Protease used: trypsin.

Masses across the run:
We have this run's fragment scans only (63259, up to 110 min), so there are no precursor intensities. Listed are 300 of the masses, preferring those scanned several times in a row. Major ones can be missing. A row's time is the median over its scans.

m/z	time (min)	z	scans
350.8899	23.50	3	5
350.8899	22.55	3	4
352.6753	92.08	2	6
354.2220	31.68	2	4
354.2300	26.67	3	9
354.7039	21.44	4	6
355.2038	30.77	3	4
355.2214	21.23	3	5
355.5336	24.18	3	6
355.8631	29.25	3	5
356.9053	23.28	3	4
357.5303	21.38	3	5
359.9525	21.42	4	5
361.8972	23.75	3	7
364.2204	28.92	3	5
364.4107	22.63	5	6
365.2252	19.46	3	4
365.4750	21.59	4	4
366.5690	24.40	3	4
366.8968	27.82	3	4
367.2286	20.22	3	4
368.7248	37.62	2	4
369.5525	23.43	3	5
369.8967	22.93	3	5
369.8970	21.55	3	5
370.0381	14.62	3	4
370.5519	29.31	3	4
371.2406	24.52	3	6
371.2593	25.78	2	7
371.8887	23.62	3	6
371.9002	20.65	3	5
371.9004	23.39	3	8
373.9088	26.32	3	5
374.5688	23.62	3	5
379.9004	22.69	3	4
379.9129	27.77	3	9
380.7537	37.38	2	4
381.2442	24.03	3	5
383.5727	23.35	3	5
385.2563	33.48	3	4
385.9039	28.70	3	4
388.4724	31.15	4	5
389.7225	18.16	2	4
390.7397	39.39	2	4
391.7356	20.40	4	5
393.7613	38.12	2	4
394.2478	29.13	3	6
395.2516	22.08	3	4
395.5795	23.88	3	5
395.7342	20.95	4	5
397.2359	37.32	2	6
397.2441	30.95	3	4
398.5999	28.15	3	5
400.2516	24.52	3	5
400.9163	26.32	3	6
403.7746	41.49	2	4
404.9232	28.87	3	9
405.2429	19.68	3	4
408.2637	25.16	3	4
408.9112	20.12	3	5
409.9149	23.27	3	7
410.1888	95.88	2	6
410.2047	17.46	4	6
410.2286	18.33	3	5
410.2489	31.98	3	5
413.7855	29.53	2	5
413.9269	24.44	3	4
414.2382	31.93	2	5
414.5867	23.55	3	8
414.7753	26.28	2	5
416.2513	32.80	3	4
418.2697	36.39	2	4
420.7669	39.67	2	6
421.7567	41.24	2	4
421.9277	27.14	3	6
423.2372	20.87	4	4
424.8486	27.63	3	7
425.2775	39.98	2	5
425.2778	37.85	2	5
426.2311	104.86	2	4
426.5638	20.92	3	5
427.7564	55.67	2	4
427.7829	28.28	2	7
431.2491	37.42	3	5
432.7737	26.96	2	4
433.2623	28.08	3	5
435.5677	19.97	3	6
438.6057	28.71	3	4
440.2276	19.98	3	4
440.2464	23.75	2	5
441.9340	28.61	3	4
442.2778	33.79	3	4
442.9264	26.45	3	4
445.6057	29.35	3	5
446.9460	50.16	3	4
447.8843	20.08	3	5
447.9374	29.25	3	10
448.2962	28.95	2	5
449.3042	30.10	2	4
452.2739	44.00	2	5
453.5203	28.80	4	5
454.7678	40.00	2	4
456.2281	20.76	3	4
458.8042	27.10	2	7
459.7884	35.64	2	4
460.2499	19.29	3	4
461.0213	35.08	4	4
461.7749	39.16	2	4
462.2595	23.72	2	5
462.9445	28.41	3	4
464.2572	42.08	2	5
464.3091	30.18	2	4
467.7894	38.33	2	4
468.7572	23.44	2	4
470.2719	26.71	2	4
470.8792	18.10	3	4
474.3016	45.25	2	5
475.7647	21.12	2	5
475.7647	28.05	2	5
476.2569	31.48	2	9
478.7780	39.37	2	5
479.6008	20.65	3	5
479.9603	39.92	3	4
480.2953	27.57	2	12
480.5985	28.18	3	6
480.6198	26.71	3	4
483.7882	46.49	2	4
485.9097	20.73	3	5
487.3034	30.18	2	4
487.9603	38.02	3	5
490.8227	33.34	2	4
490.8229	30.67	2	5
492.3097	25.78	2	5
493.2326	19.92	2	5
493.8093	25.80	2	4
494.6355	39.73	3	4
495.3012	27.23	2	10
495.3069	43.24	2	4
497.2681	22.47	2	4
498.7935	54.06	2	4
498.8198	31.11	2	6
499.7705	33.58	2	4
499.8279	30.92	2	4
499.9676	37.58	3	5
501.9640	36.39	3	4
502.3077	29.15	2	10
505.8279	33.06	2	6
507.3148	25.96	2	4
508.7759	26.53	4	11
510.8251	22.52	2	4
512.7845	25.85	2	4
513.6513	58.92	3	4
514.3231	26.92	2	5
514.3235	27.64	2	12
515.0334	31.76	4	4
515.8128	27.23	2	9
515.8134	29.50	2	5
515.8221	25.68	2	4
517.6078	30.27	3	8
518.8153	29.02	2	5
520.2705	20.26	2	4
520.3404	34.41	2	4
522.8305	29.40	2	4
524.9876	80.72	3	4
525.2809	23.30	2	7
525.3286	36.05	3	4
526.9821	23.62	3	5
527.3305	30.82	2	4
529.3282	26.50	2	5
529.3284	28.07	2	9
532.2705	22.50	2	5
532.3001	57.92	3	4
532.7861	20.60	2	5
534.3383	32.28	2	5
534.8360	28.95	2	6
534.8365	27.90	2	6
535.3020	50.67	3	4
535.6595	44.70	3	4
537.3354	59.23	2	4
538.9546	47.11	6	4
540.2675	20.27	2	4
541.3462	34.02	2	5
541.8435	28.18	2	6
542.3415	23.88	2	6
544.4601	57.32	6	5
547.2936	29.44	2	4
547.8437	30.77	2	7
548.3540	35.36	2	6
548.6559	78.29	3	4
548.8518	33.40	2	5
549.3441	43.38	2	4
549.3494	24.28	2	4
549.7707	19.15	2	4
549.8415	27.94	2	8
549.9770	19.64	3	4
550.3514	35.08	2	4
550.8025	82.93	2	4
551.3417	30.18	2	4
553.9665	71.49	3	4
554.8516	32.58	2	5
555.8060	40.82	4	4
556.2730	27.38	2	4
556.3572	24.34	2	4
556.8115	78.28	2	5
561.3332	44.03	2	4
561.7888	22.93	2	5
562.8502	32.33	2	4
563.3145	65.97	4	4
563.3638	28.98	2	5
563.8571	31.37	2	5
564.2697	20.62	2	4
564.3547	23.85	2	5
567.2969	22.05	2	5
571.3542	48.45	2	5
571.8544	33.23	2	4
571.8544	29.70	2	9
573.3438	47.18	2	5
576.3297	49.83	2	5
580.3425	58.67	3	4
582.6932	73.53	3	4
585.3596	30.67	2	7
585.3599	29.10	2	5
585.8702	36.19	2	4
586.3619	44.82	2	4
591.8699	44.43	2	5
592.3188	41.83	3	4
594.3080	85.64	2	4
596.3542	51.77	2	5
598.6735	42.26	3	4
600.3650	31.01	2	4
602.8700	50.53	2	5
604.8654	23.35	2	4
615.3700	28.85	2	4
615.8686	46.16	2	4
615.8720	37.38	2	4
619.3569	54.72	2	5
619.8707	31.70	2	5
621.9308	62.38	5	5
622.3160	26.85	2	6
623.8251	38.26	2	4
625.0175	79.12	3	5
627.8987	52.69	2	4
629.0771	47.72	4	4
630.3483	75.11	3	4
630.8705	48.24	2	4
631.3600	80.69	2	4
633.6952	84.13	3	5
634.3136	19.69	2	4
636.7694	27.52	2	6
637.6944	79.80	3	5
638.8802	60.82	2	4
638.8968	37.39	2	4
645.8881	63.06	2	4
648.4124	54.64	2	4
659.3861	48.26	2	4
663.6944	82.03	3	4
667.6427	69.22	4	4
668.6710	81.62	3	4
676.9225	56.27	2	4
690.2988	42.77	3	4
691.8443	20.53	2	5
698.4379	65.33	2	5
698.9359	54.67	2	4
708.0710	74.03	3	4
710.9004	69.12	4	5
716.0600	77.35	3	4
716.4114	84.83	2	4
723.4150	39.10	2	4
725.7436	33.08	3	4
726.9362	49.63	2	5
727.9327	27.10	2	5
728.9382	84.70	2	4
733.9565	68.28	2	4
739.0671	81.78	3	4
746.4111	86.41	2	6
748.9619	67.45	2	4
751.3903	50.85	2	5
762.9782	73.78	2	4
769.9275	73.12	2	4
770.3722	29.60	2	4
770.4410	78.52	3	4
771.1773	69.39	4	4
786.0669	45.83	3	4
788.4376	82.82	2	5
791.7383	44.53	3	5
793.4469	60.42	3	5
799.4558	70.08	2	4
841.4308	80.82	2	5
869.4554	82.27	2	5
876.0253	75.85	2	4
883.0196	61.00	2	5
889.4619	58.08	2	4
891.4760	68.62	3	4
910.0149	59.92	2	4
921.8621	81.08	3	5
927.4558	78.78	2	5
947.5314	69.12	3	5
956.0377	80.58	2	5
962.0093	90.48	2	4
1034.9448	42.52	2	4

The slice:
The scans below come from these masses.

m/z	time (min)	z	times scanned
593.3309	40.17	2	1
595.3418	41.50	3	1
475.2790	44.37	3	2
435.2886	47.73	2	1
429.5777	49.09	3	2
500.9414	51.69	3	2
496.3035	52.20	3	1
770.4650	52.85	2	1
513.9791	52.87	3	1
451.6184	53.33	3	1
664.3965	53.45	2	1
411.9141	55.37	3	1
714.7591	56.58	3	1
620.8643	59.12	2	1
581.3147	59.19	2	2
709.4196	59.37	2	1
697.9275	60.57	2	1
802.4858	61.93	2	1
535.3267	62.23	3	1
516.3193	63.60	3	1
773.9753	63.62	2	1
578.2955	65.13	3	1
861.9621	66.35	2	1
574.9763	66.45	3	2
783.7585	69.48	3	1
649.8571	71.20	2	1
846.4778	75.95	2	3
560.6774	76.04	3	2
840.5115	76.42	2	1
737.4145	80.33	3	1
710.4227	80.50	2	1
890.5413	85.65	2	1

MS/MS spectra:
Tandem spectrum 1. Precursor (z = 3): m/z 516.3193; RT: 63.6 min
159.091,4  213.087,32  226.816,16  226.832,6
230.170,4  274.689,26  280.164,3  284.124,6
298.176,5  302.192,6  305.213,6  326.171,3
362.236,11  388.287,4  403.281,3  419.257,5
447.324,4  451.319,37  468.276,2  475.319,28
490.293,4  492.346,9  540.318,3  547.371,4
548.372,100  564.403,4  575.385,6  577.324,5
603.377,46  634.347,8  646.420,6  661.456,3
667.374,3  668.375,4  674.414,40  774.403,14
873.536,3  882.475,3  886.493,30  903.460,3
Sequences that fit:
* (tmtpro)-GLQAPDIPK(tmtpro) 99%
Labelled peaks: y2 at 548.372; b3 at 603.377; b4 at 674.414; y1 at 451.319; internal PD at 213.087; b6 at 886.493; b2 at 475.319; y2++ at 274.689; b1 at 362.236; a4 at 646.420; cleaved tag at 305.213; internal APD at 284.124; a3 at 575.385; a2 at 447.324; internal PDI at 326.171; y3 at 661.456; y5 at 873.536

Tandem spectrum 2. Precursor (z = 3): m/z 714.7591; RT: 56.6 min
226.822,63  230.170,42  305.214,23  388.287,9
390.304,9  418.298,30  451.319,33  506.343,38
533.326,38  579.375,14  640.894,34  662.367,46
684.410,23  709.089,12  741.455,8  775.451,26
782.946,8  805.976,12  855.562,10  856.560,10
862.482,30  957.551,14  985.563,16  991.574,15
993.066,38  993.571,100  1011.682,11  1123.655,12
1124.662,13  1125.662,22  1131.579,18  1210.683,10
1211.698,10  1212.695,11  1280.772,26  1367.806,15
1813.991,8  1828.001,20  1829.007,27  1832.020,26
Sequences that fit:
* (tmtpro)-LDEISPGDK(tmtpro)QK(tmtpro) 99%
Labelled peaks: b3 at 662.367; y3++ at 506.343; b2 at 533.326; y6++ at 640.894; y1 at 451.319; b5 at 862.482; b1 at 418.298; y6 at 1280.772; b4 at 775.451; y7++ at 684.410; cleaved tag at 305.214; b8 at 1131.579; y7 at 1367.806; y2 at 579.375; y3 at 1011.682; a1 at 390.304

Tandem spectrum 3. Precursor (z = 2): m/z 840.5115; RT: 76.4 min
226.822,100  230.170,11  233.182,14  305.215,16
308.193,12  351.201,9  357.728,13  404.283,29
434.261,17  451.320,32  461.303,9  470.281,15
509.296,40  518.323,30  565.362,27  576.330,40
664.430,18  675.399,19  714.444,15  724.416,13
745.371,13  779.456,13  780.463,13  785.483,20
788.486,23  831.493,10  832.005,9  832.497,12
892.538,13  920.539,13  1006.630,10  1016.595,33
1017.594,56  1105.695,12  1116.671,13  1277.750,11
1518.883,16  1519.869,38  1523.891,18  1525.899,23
Sequences that fit:
* (tmtpro)-VGDVILDVNK(tmtpro) 99%
Labelled peaks: b3 at 576.330; b7 at 1016.595; y1 at 451.320; b1 at 404.283; y2 at 565.362; b5 at 788.486; b4 at 675.399; y3 at 664.430; cleaved tag at 305.215; y5 at 892.538; y4 at 779.456; p-NH3++ at 832.005; b2 at 461.303

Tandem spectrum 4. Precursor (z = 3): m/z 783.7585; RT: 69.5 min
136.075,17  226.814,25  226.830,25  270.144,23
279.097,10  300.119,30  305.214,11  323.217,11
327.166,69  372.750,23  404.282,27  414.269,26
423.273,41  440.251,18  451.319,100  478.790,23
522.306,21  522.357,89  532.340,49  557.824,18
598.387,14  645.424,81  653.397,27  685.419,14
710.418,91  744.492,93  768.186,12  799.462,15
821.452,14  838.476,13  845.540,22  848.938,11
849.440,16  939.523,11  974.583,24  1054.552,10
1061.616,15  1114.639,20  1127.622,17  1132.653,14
Sequences that fit:
* (tmtpro)-VQIVTESAYDTQGMAK(tmtpro) 99%
Labelled peaks: y1 at 451.319; b4 at 744.492; y4 at 710.418; y2 at 522.357; b3 at 645.424; b2 at 532.340; b1 at 404.282; y3 at 653.397; b6 at 974.583; b5 at 845.540; b8-H2O at 1114.639; Imm-Y at 136.075; b7 at 1061.616; y5-NH3 at 821.452; b8 at 1132.653; y5 at 838.476; y6 at 939.523; cleaved tag at 305.214; internal YD at 279.097; y7 at 1054.552

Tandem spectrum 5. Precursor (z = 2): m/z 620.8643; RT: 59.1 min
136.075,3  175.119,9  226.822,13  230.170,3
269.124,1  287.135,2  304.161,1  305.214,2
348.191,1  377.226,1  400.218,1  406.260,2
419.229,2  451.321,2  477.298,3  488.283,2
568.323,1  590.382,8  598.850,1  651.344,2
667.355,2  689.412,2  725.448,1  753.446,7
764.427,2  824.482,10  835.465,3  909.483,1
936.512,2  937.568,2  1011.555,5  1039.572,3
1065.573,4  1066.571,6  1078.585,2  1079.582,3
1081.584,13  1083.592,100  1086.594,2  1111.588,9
Sequences that fit:
* (tmtpro)-TALYAIER 99%
Labelled peaks: b5 at 824.482; y1 at 175.119; b3 at 590.382; b4 at 753.446; b2 at 477.298; Imm-Y at 136.075; y7 at 835.465; cleaved tag at 305.214; b1 at 406.260; b6 at 937.568; y4 at 488.283; y2-NH3 at 287.135; y5 at 651.344; internal ALYA at 419.229; y6 at 764.427; internal ALY at 348.191; y2 at 304.161; y3-NH3 at 400.218; a4 at 725.448

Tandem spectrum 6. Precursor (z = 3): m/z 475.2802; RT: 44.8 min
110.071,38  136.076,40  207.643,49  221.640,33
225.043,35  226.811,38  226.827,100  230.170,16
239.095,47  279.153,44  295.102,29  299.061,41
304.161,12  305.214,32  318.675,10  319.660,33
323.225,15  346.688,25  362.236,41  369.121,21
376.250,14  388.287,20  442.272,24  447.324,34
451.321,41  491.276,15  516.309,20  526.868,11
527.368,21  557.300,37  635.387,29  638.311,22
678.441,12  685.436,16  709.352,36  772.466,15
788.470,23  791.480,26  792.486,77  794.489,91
Sequences that fit: no peptide assigned

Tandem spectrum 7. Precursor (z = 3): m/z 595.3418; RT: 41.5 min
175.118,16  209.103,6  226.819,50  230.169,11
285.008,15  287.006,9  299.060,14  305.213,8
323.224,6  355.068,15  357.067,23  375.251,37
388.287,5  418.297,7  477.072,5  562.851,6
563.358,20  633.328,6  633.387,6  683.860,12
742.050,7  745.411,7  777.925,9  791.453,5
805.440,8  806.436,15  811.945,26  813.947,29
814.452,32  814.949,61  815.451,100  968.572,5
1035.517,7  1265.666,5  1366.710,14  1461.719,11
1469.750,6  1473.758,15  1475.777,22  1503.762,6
Sequences that fit:
* (tmtpro)-LTGGSAEDAAK(tmtpro)R 99%
Labelled peaks: y4++ at 375.251; y1 at 175.118; y11 at 1366.710; y11++ at 683.860; b11++ at 805.440; cleaved tag at 305.213; b1 at 418.297; b8 at 1035.517; y10++ at 633.328; b4 at 633.387; b6 at 791.453; y10 at 1265.666

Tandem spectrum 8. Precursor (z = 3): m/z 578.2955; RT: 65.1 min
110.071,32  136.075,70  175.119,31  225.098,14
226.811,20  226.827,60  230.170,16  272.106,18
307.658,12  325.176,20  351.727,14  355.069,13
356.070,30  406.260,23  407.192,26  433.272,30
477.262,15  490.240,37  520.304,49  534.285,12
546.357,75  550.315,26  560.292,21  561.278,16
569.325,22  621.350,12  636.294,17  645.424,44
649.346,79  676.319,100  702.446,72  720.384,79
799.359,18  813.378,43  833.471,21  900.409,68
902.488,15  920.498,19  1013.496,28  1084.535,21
Sequences that fit:
* (tmtpro)-TNEALSHWWER 99%
Labelled peaks: y4 at 676.319; b4 at 720.384; b3 at 649.346; y6 at 900.409; b2 at 520.304; y5 at 813.378; y3 at 490.240; Imm-H at 110.071; y1 at 175.119; y7 at 1013.496; y5++ at 407.192; b1 at 406.260; y8 at 1084.535; b5 at 833.471; b6 at 920.498; b6-H2O at 902.488; internal SH at 225.098; a3 at 621.350

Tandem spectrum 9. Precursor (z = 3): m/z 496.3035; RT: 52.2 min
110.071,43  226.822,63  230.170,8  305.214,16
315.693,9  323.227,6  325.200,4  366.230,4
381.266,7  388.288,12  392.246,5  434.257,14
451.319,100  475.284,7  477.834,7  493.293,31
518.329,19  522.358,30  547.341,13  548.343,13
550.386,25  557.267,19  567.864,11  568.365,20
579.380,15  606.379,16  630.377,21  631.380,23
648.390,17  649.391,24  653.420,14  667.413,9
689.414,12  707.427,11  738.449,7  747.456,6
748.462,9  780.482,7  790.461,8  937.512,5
Sequences that fit:
* (tmtpro)-STLTTEVK(tmtpro) 99%
Labelled peaks: y1 at 451.319; b2 at 493.293; y2 at 550.386; b3 at 606.379; cleaved tag at 305.214; b4-H2O at 689.414; b4 at 707.427; b5-H2O at 790.461; y4 at 780.482; b2-H2O at 475.284; b6 at 937.512; b1 at 392.246

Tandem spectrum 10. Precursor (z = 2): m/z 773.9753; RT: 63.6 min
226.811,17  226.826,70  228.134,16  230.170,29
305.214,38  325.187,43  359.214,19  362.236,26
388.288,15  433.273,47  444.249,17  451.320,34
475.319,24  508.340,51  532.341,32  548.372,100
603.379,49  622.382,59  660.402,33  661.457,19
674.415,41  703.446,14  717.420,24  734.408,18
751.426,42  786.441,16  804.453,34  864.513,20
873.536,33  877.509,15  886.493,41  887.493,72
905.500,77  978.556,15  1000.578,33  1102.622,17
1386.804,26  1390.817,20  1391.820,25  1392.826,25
The same neutral mass as scan 1, in a different charge state and at about the same time. Recurring here: scan 1's b2, b3, b4, b6, y1, y2, y3 and y5.
Sequences that fit:
* (tmtpro)-GLQAPDIPK(tmtpro) 99%
Labelled peaks: y2 at 548.372; b3 at 603.379; b4 at 674.415; b6 at 886.493; cleaved tag at 305.214; y1 at 451.320; y5 at 873.536; b1 at 362.236; b2 at 475.319; y3 at 661.457
Probable co-eluting peptide: (tmtpro)-QVQGSTPVQLNLENGK(tmtpro), charge 3, m/z 774.11; its peaks: y2 at 508.340; b2 at 532.341; y3 at 622.382; b3 at 660.402; b4 at 717.420; y4 at 751.426; b5 at 804.453; y5 at 864.513; b6 at 905.500; y6 at 978.556

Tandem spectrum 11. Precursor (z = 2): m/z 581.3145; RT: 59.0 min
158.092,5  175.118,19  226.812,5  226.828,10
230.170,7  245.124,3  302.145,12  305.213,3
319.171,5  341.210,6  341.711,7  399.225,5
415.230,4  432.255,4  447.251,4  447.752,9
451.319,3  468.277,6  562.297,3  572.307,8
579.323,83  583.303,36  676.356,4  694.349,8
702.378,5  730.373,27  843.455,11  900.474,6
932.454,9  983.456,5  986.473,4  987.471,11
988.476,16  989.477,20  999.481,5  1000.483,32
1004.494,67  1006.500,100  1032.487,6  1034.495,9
Sequences that fit:
* (tmtpro)-YDFIGSR 99%
Labelled peaks: y5 at 579.323; b2 at 583.303; b3 at 730.373; y1 at 175.118; y3-NH3 at 302.145; b4 at 843.455; y6 at 694.349; p-H2O++ at 572.307; b5 at 900.474; b1 at 468.277; y1-NH3 at 158.092; y3 at 319.171; a3 at 702.378; y4 at 432.255; y4-NH3 at 415.230; y2-NH3 at 245.124; y5-NH3 at 562.297; cleaved tag at 305.213

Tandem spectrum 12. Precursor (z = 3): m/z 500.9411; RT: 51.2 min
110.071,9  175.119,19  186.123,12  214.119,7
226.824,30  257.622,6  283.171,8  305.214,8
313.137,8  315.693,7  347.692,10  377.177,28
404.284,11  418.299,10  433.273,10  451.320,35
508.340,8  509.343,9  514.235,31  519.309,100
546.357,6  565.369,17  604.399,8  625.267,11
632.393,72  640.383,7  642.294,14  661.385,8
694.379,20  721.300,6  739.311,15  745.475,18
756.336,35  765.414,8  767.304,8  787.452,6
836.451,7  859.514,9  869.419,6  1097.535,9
Sequences that fit:
* (tmtpro)-VDLLNQHSN(deam)R 95%
Labelled peaks: b2 at 519.309; b3 at 632.393; y6 at 756.336; y4 at 514.235; y3 at 377.177; y1 at 175.119; b4 at 745.475; y6-NH3 at 739.311; y5 at 642.294; b1 at 404.284; y5-NH3 at 625.267; Imm-H at 110.071; y9 at 1097.535; b5 at 859.514; cleaved tag at 305.214; y5-NH3++ at 313.137; a3 at 604.399; y4++ at 257.622; y7 at 869.419

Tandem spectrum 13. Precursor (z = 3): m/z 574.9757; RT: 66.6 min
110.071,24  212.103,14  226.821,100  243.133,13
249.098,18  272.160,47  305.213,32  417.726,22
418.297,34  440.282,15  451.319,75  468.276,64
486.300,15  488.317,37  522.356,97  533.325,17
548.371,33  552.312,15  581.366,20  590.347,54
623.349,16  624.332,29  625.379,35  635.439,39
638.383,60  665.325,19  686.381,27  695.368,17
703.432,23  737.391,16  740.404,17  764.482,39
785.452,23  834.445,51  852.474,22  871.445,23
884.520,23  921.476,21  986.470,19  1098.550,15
Sequences that fit:
* (tmtpro)-YIGVDMDHTLVR 99%
Labelled peaks: b1 at 468.276; b3 at 638.383; y4 at 488.317; y5 at 625.379; cleaved tag at 305.213; Imm-H at 110.071; y7 at 871.445; b5 at 852.474; b2 at 581.366; y8 at 986.470; y6 at 740.404; b7 at 1098.550; a1 at 440.282

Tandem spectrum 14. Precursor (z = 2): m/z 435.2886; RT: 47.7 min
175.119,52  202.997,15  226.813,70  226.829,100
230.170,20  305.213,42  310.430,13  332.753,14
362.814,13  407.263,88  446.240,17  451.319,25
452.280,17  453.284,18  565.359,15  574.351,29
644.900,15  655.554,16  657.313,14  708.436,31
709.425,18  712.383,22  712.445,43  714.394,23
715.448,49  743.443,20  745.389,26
Sequences that fit: no peptide assigned

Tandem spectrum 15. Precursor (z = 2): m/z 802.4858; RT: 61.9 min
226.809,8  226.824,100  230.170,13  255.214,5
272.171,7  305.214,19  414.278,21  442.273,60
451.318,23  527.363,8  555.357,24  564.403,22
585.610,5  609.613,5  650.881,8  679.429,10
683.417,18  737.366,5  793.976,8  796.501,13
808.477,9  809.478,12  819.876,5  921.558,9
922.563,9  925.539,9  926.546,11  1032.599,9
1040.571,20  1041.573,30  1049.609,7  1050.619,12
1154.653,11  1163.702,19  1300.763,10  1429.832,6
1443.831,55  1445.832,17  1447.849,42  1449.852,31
Sequences that fit:
* (tmtpro)-HIQLEDLK(tmtpro) 99%
Labelled peaks: b1 at 442.273; b2 at 555.357; y1 at 451.318; y2 at 564.403; a1 at 414.278; b6 at 1040.571; cleaved tag at 305.214; b3 at 683.417; b4 at 796.501; y3 at 679.429; y5 iso1 at 922.563; y6-NH3 at 1032.599; y4 at 808.477; b5 at 925.539; y5 at 921.558; p-NH3++ at 793.976; a2 at 527.363; y6 at 1049.609

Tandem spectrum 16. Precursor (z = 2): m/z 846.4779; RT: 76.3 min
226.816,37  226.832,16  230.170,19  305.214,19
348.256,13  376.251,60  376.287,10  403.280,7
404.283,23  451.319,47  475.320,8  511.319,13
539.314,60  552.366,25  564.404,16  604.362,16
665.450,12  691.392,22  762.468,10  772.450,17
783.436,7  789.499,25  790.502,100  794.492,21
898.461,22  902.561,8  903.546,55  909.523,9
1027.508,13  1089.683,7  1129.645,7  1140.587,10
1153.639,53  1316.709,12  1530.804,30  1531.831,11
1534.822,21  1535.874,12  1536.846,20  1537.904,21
Sequences that fit:
* (tmtpro)-AYPFDELTK(tmtpro) 99%
Labelled peaks: b1 at 376.251; b2 at 539.314; y7 at 1153.639; y1 at 451.319; y2 at 552.366; b5 at 898.461; y4 at 794.492; cleaved tag at 305.214; a2 at 511.319; b6 at 1027.508; a1 at 348.256; y3 at 665.450; y8 at 1316.709; b7 at 1140.587; y5 at 909.523; b4 at 783.436

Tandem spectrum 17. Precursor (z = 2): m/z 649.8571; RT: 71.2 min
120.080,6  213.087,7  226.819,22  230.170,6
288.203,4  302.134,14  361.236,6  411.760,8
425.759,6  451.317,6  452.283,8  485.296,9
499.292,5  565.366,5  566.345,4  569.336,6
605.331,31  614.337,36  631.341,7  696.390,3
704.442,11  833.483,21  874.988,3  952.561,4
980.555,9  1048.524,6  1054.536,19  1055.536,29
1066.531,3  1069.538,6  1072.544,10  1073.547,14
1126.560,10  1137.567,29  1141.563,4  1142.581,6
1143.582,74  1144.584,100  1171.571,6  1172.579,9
Sequences that fit:
* (tmtpro)-FIREFPDA 99%
Labelled peaks: b7++ at 605.331; b4-NH3 at 833.483; y3 at 302.134; b3-NH3 at 704.442; b5-NH3 at 980.555; b1 at 452.283; b4++ at 425.759; Imm-F at 120.080; b2 at 565.366; b5++ at 499.292

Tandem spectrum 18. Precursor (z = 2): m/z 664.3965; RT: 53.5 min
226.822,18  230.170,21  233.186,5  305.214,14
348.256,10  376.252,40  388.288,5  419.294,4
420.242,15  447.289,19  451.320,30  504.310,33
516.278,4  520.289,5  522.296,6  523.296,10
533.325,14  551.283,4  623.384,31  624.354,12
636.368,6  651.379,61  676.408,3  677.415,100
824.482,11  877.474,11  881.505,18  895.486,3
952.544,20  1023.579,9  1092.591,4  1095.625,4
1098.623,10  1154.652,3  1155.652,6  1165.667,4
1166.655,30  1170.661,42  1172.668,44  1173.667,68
Sequences that fit:
* (tmtpro)-AAGFPEK(tmtpro) 99%
Labelled peaks: y3 at 677.415; b4 at 651.379; b1 at 376.252; b3 at 504.310; a4 at 623.384; y1 at 451.320; y6 at 952.544; b2 at 447.289; y5 at 881.505; cleaved tag at 305.214; y4 at 824.482; b6 at 877.474; a1 at 348.256; a2 at 419.294

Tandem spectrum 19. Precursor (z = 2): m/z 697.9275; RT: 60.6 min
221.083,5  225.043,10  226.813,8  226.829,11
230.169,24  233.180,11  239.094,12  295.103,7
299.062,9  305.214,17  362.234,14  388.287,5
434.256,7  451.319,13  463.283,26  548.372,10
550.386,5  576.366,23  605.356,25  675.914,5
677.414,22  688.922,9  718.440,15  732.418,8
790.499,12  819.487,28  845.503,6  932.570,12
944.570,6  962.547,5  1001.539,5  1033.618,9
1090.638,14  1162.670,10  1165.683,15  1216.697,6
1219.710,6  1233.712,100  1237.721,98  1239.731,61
Sequences that fit:
* (tmtpro)-GTLPSPSK(tmtpro) 65%
Labelled peaks: y5 at 819.487; b2 at 463.283; b3 at 576.366; cleaved tag at 305.214; b1 at 362.234; y1 at 451.319; y6 at 932.570; a3 at 548.372; p-H2O++ at 688.922; y7 at 1033.618

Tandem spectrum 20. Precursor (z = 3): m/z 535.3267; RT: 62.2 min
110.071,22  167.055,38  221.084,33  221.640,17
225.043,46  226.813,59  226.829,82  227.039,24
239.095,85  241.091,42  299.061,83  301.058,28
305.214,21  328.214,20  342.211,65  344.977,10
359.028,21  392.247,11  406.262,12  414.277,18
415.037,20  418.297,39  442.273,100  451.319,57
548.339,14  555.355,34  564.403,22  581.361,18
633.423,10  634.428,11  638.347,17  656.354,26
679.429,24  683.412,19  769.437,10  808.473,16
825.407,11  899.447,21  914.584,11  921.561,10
Same neutral mass as scan 15, in a different charge state and at about the same time. The peaks in common include scan 15's b1, b2, b3, y1, y2, y3, y4 and y5.
Sequences that fit:
* (tmtpro)-HIQLEDLK(tmtpro) 99%
Labelled peaks: b1 at 442.273; b3++ at 342.211; y1 at 451.319; b2 at 555.355; y3 at 679.429; y2 at 564.403; Imm-H at 110.071; cleaved tag at 305.214; b3 at 683.412; a1 at 414.277; b1++ at 221.640; y4 at 808.473; y5 at 921.561

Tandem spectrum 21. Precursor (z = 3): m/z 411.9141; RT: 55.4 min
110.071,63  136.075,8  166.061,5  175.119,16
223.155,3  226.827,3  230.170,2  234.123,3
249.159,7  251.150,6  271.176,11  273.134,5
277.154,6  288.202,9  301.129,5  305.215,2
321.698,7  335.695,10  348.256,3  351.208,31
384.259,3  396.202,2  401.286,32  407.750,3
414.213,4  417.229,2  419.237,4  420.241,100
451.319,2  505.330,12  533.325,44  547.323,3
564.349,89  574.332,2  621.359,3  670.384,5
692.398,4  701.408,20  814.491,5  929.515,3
Sequences that fit:
* (tmtpro)-DIHYIIR 99%
Labelled peaks: b1 at 420.241; y4 at 564.349; Imm-H at 110.071; b2 at 533.325; y3 at 401.286; y5++ at 351.208; y5 at 701.408; y1 at 175.119; a2 at 505.330; y2-NH3 at 271.176; b3++ at 335.695; y2 at 288.202; Imm-Y at 136.075; internal YI-CO at 249.159; internal YI at 277.154; internal IH at 251.150; internal HY at 301.129; y6 at 814.491; b3 at 670.384; internal HY-CO at 273.134; internal IHY at 414.213; y4-NH3 at 547.323; y6++ at 407.750; internal IH-CO at 223.155; y3-NH3 at 384.259; b4++ at 417.229; cleaved tag at 305.215

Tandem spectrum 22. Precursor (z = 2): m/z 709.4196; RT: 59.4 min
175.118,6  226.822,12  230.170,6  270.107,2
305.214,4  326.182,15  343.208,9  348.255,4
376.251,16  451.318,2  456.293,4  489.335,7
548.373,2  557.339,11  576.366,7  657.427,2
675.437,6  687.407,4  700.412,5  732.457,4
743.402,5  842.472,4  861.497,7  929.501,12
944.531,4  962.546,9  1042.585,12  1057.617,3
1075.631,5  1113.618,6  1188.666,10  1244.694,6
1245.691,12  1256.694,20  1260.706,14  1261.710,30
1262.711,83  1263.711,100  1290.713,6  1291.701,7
Sequences that fit:
* (tmtpro)-ALSVGETLPAR 99%
Labelled peaks: b1 at 376.251; y3-NH3 at 326.182; y9 at 929.501; y10 at 1042.585; y5 at 557.339; b7 at 962.546; y3 at 343.208; b6 at 861.497; b2 at 489.335; b3 at 576.366; y1 at 175.118; b4 at 675.437; y7 at 743.402; b8 at 1075.631; p-H2O++ at 700.412; b5 at 732.457; b7-H2O at 944.531; a1 at 348.255; y8 at 842.472; y4 at 456.293; cleaved tag at 305.214; b8-H2O at 1057.617; b4-H2O at 657.427; a3 at 548.373

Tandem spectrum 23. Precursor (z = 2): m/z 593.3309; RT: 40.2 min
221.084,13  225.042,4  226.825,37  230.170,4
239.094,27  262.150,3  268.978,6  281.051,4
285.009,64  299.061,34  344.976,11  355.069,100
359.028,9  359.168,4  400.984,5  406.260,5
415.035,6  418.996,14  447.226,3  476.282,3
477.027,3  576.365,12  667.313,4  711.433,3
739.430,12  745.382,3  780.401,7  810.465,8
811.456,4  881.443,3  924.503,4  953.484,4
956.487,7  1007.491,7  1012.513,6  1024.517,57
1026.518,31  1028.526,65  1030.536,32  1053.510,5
Sequences that fit:
* (tmtpro)-TLGYANSR 90%
Labelled peaks: b3 at 576.365; b4 at 739.430; b5 at 810.465; y7 at 780.401; b1 at 406.260; y3-NH3 at 359.168; y6 at 667.313; b6 at 924.503; y4 at 447.226; a4 at 711.433; y2 at 262.150

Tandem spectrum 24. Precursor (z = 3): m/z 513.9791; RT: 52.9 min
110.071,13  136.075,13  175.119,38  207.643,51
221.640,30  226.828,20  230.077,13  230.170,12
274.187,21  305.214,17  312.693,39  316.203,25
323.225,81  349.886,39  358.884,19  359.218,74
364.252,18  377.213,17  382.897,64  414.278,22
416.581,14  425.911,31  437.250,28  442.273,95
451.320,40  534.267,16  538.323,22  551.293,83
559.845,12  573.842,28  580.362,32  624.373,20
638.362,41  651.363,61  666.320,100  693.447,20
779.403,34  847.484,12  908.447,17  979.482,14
Sequences that fit:
* (tmtpro)-TTSGPVLEK(tmtpro) 90%
Labelled peaks: b4 at 651.363; y1 at 451.320; y2 at 580.362; y6+++ at 316.203; y3 at 693.447; cleaved tag at 305.214; b6 at 847.484

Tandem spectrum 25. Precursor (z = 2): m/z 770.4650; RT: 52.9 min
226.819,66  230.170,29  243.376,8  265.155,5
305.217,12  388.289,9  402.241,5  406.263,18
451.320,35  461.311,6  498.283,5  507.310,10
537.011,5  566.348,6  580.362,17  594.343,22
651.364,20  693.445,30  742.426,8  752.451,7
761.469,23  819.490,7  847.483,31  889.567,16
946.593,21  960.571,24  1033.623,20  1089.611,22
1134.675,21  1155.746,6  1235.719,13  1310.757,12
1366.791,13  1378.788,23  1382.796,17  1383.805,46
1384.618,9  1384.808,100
Same neutral mass as scan 24, at another charge and at about the same time. Shared peaks include that scan's b4, b6, y1, y2 and y3.
Sequences that fit:
* (tmtpro)-TTSGPVLEK(tmtpro) 99%
Labelled peaks: y1 at 451.320; b6 at 847.483; y3 at 693.445; b7 at 960.571; b8 at 1089.611; b3 at 594.343; y8 at 1134.675; y6 at 946.593; b4 at 651.364; y7 at 1033.623; b1 at 406.263; y2 at 580.362; y5 at 889.567; cleaved tag at 305.217; b2 at 507.310; a6 at 819.490; a3 at 566.348

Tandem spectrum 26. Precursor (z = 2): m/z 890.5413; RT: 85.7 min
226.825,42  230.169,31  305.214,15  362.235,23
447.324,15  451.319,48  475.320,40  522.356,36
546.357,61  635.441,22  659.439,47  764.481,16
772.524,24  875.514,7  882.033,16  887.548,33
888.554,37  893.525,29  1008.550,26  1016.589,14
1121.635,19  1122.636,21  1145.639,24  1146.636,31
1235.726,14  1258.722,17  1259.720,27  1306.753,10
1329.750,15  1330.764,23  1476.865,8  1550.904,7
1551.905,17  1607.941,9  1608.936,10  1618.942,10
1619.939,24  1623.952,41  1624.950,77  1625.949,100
Sequences that fit:
* (tmtpro)-GLALLDEELAK(tmtpro) 99%
Labelled peaks: b3 at 546.357; y1 at 451.319; b4 at 659.439; b2 at 475.320; b6 iso1 at 888.554; y2 at 522.356; b6 at 887.548; b8 iso1 at 1146.636; y5 at 893.525; y6 at 1008.550; b8 at 1145.639; b5 at 772.524; b1 at 362.235; b10 iso1 at 1330.764; y3 at 635.441; y7 iso1 at 1122.636; y7 at 1121.635; b9 at 1258.722; y4 at 764.481; p-NH3++ at 882.033; b10 at 1329.750; a2 at 447.324; cleaved tag at 305.214; b7 at 1016.589; y5-H2O at 875.514

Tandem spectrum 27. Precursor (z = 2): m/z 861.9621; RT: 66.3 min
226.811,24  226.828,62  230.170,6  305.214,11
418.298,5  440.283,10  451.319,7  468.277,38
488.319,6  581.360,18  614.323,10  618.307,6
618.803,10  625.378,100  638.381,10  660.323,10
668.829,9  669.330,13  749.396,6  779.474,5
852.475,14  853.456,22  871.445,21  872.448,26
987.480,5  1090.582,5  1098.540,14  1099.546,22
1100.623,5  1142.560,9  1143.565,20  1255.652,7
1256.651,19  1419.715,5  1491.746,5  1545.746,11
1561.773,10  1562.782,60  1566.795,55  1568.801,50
The same neutral mass as scan 13, in a different charge state and at about the same time. The peaks in common include scan 13's b1, b2, b3, b5, b7, y4, y5 and y7.
Sequences that fit:
* (tmtpro)-YIGVDMDHTLVR 99%
Labelled peaks: y5 at 625.378; b1 at 468.277; p-NH3++ at 853.456; y7 at 871.445; b2 at 581.360; b5 at 852.475; b7 at 1098.540; b9++ iso1 at 669.330; cleaved tag at 305.214; b3 at 638.381; a1 at 440.283; y10 at 1142.560; b9++ at 668.829; y11 at 1255.652; b8++ at 618.307; y4 at 488.319

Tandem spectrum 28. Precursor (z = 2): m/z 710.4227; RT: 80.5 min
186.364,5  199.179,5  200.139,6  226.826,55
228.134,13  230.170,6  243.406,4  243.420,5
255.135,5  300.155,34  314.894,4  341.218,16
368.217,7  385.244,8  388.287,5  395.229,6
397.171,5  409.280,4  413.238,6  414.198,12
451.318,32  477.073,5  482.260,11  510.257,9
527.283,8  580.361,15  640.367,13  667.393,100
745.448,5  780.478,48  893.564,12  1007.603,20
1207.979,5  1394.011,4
Sequences that fit:
* ADLINLISEK(tmtpro) 99%
Labelled peaks: y3 at 667.393; y4 at 780.478; b3 at 300.155; y1 at 451.318; y6 at 1007.603; internal LIN at 341.218; y2 at 580.361; internal IN at 228.134; b6 at 640.367; y5 at 893.564; b5-NH3 at 510.257; b5 at 527.283; a4 at 385.244; b4 at 413.238; internal IN-CO at 200.139; b4-H2O at 395.229

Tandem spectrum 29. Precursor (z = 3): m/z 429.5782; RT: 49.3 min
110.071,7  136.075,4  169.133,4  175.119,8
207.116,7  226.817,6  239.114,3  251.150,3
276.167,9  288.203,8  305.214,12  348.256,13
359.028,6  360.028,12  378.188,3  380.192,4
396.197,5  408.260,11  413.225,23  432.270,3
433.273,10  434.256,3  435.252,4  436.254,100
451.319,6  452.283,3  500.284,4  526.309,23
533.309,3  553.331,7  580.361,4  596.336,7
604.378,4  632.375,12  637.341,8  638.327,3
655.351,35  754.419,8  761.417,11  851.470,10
Sequences that fit:
* (tmtpro)-MPVEIHTR 99%
Labelled peaks: b1 at 436.254; y5 at 655.351; y4 at 526.309; y3 at 413.225; cleaved tag at 305.214; b3 at 632.375; a1 at 408.260; b4 at 761.417; y7 at 851.470; y2 at 276.167; y1 at 175.119; y5-H2O at 637.341; y6 at 754.419; Imm-H at 110.071; y3++ at 207.116; y3-NH3 at 396.197; internal EIH at 380.192; a3 at 604.378; y5-NH3 at 638.327; b2 at 533.309; internal IH at 251.150; internal HT at 239.114

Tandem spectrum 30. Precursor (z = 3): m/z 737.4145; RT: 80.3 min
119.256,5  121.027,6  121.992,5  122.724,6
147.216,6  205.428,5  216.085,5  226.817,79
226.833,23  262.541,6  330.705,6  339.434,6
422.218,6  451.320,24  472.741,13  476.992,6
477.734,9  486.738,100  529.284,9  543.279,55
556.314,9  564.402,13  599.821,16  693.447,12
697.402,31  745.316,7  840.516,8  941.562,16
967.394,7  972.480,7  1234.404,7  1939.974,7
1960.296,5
Sequences that fit:
* (tmtpro)-NHETGELLATFELK(tmtpro) 99%
Labelled peaks: b6++ at 486.738; b7++ at 543.279; y1 at 451.320; y5 at 941.562; b8++ at 599.821; y2 at 564.402; y3 at 693.447; b2 at 556.314; b6-H2O++ at 477.734; y4 at 840.516; b6 at 972.480; b5++ at 422.218

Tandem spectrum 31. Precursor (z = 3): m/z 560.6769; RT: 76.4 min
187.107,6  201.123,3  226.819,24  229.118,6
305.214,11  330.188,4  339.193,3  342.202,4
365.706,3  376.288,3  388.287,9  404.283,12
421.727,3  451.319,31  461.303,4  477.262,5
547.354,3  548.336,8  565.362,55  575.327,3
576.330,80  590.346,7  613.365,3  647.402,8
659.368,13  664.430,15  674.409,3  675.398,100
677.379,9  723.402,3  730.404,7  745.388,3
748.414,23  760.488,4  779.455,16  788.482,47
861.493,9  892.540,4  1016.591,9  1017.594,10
The same neutral mass as scan 3, in a different charge state and at about the same time. Recurring here: scan 3's b4, b5, b7, y1, y2, y3, y4 and y5.
Sequences that fit:
* (tmtpro)-VGDVILDVNK(tmtpro) 99%
Labelled peaks: b4 at 675.398; b3 at 576.330; y2 at 565.362; b5 at 788.482; y1 at 451.319; y4 at 779.455; y3 at 664.430; b1 at 404.283; cleaved tag at 305.214; b7 iso1 at 1017.594; b7 at 1016.591; y3-NH3 at 647.402; a3 at 548.336; internal LD at 229.118; a5 at 760.488; internal ILD at 342.202; y5 at 892.540; b2 at 461.303; y2-H2O at 547.354; internal LD-CO at 201.123; a1 at 376.288

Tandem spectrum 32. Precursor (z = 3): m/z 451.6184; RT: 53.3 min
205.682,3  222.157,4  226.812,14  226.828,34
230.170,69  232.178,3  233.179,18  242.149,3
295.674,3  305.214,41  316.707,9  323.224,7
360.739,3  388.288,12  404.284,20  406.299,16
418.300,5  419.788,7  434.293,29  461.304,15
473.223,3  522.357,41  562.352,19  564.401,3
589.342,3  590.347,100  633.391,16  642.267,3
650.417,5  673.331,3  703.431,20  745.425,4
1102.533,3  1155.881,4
Sequences that fit:
* (tmtpro)-VGELQAK(tmtpro) 98%
Labelled peaks: b3 at 590.347; cleaved tag at 305.214; y2 at 522.357; y1-NH3 at 434.293; b1 at 404.284; b4 at 703.431; a3 at 562.352; y3-NH3 at 633.391; b2 at 461.304; y3 at 650.417; internal LQ at 242.149

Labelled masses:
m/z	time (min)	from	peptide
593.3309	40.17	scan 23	(tmtpro)-TLGYANSR
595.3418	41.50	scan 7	(tmtpro)-LTGGSAEDAAK(tmtpro)R
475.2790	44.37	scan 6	unassigned
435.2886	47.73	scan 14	unassigned
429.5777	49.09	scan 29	(tmtpro)-MPVEIHTR
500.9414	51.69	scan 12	(tmtpro)-VDLLNQHSN(deam)R
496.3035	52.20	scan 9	(tmtpro)-STLTTEVK(tmtpro)
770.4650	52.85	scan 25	(tmtpro)-TTSGPVLEK(tmtpro)
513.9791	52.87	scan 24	(tmtpro)-TTSGPVLEK(tmtpro)
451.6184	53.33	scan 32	(tmtpro)-VGELQAK(tmtpro)
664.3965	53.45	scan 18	(tmtpro)-AAGFPEK(tmtpro)
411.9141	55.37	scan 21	(tmtpro)-DIHYIIR
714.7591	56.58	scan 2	(tmtpro)-LDEISPGDK(tmtpro)QK(tmtpro)
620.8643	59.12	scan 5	(tmtpro)-TALYAIER
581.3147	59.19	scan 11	(tmtpro)-YDFIGSR
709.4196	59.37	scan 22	(tmtpro)-ALSVGETLPAR
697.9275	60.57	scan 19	(tmtpro)-GTLPSPSK(tmtpro) (uncertain)
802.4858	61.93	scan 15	(tmtpro)-HIQLEDLK(tmtpro)
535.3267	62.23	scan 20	(tmtpro)-HIQLEDLK(tmtpro)
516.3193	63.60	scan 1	(tmtpro)-GLQAPDIPK(tmtpro)
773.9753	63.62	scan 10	(tmtpro)-GLQAPDIPK(tmtpro)
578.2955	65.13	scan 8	(tmtpro)-TNEALSHWWER
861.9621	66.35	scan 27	(tmtpro)-YIGVDMDHTLVR
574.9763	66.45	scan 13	(tmtpro)-YIGVDMDHTLVR
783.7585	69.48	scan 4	(tmtpro)-VQIVTESAYDTQGMAK(tmtpro)
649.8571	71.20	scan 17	(tmtpro)-FIREFPDA
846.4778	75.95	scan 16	(tmtpro)-AYPFDELTK(tmtpro)
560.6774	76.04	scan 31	(tmtpro)-VGDVILDVNK(tmtpro)
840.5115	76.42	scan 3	(tmtpro)-VGDVILDVNK(tmtpro)
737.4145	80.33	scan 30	(tmtpro)-NHETGELLATFELK(tmtpro)
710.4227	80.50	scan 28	ADLINLISEK(tmtpro)
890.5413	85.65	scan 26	(tmtpro)-GLALLDEELAK(tmtpro)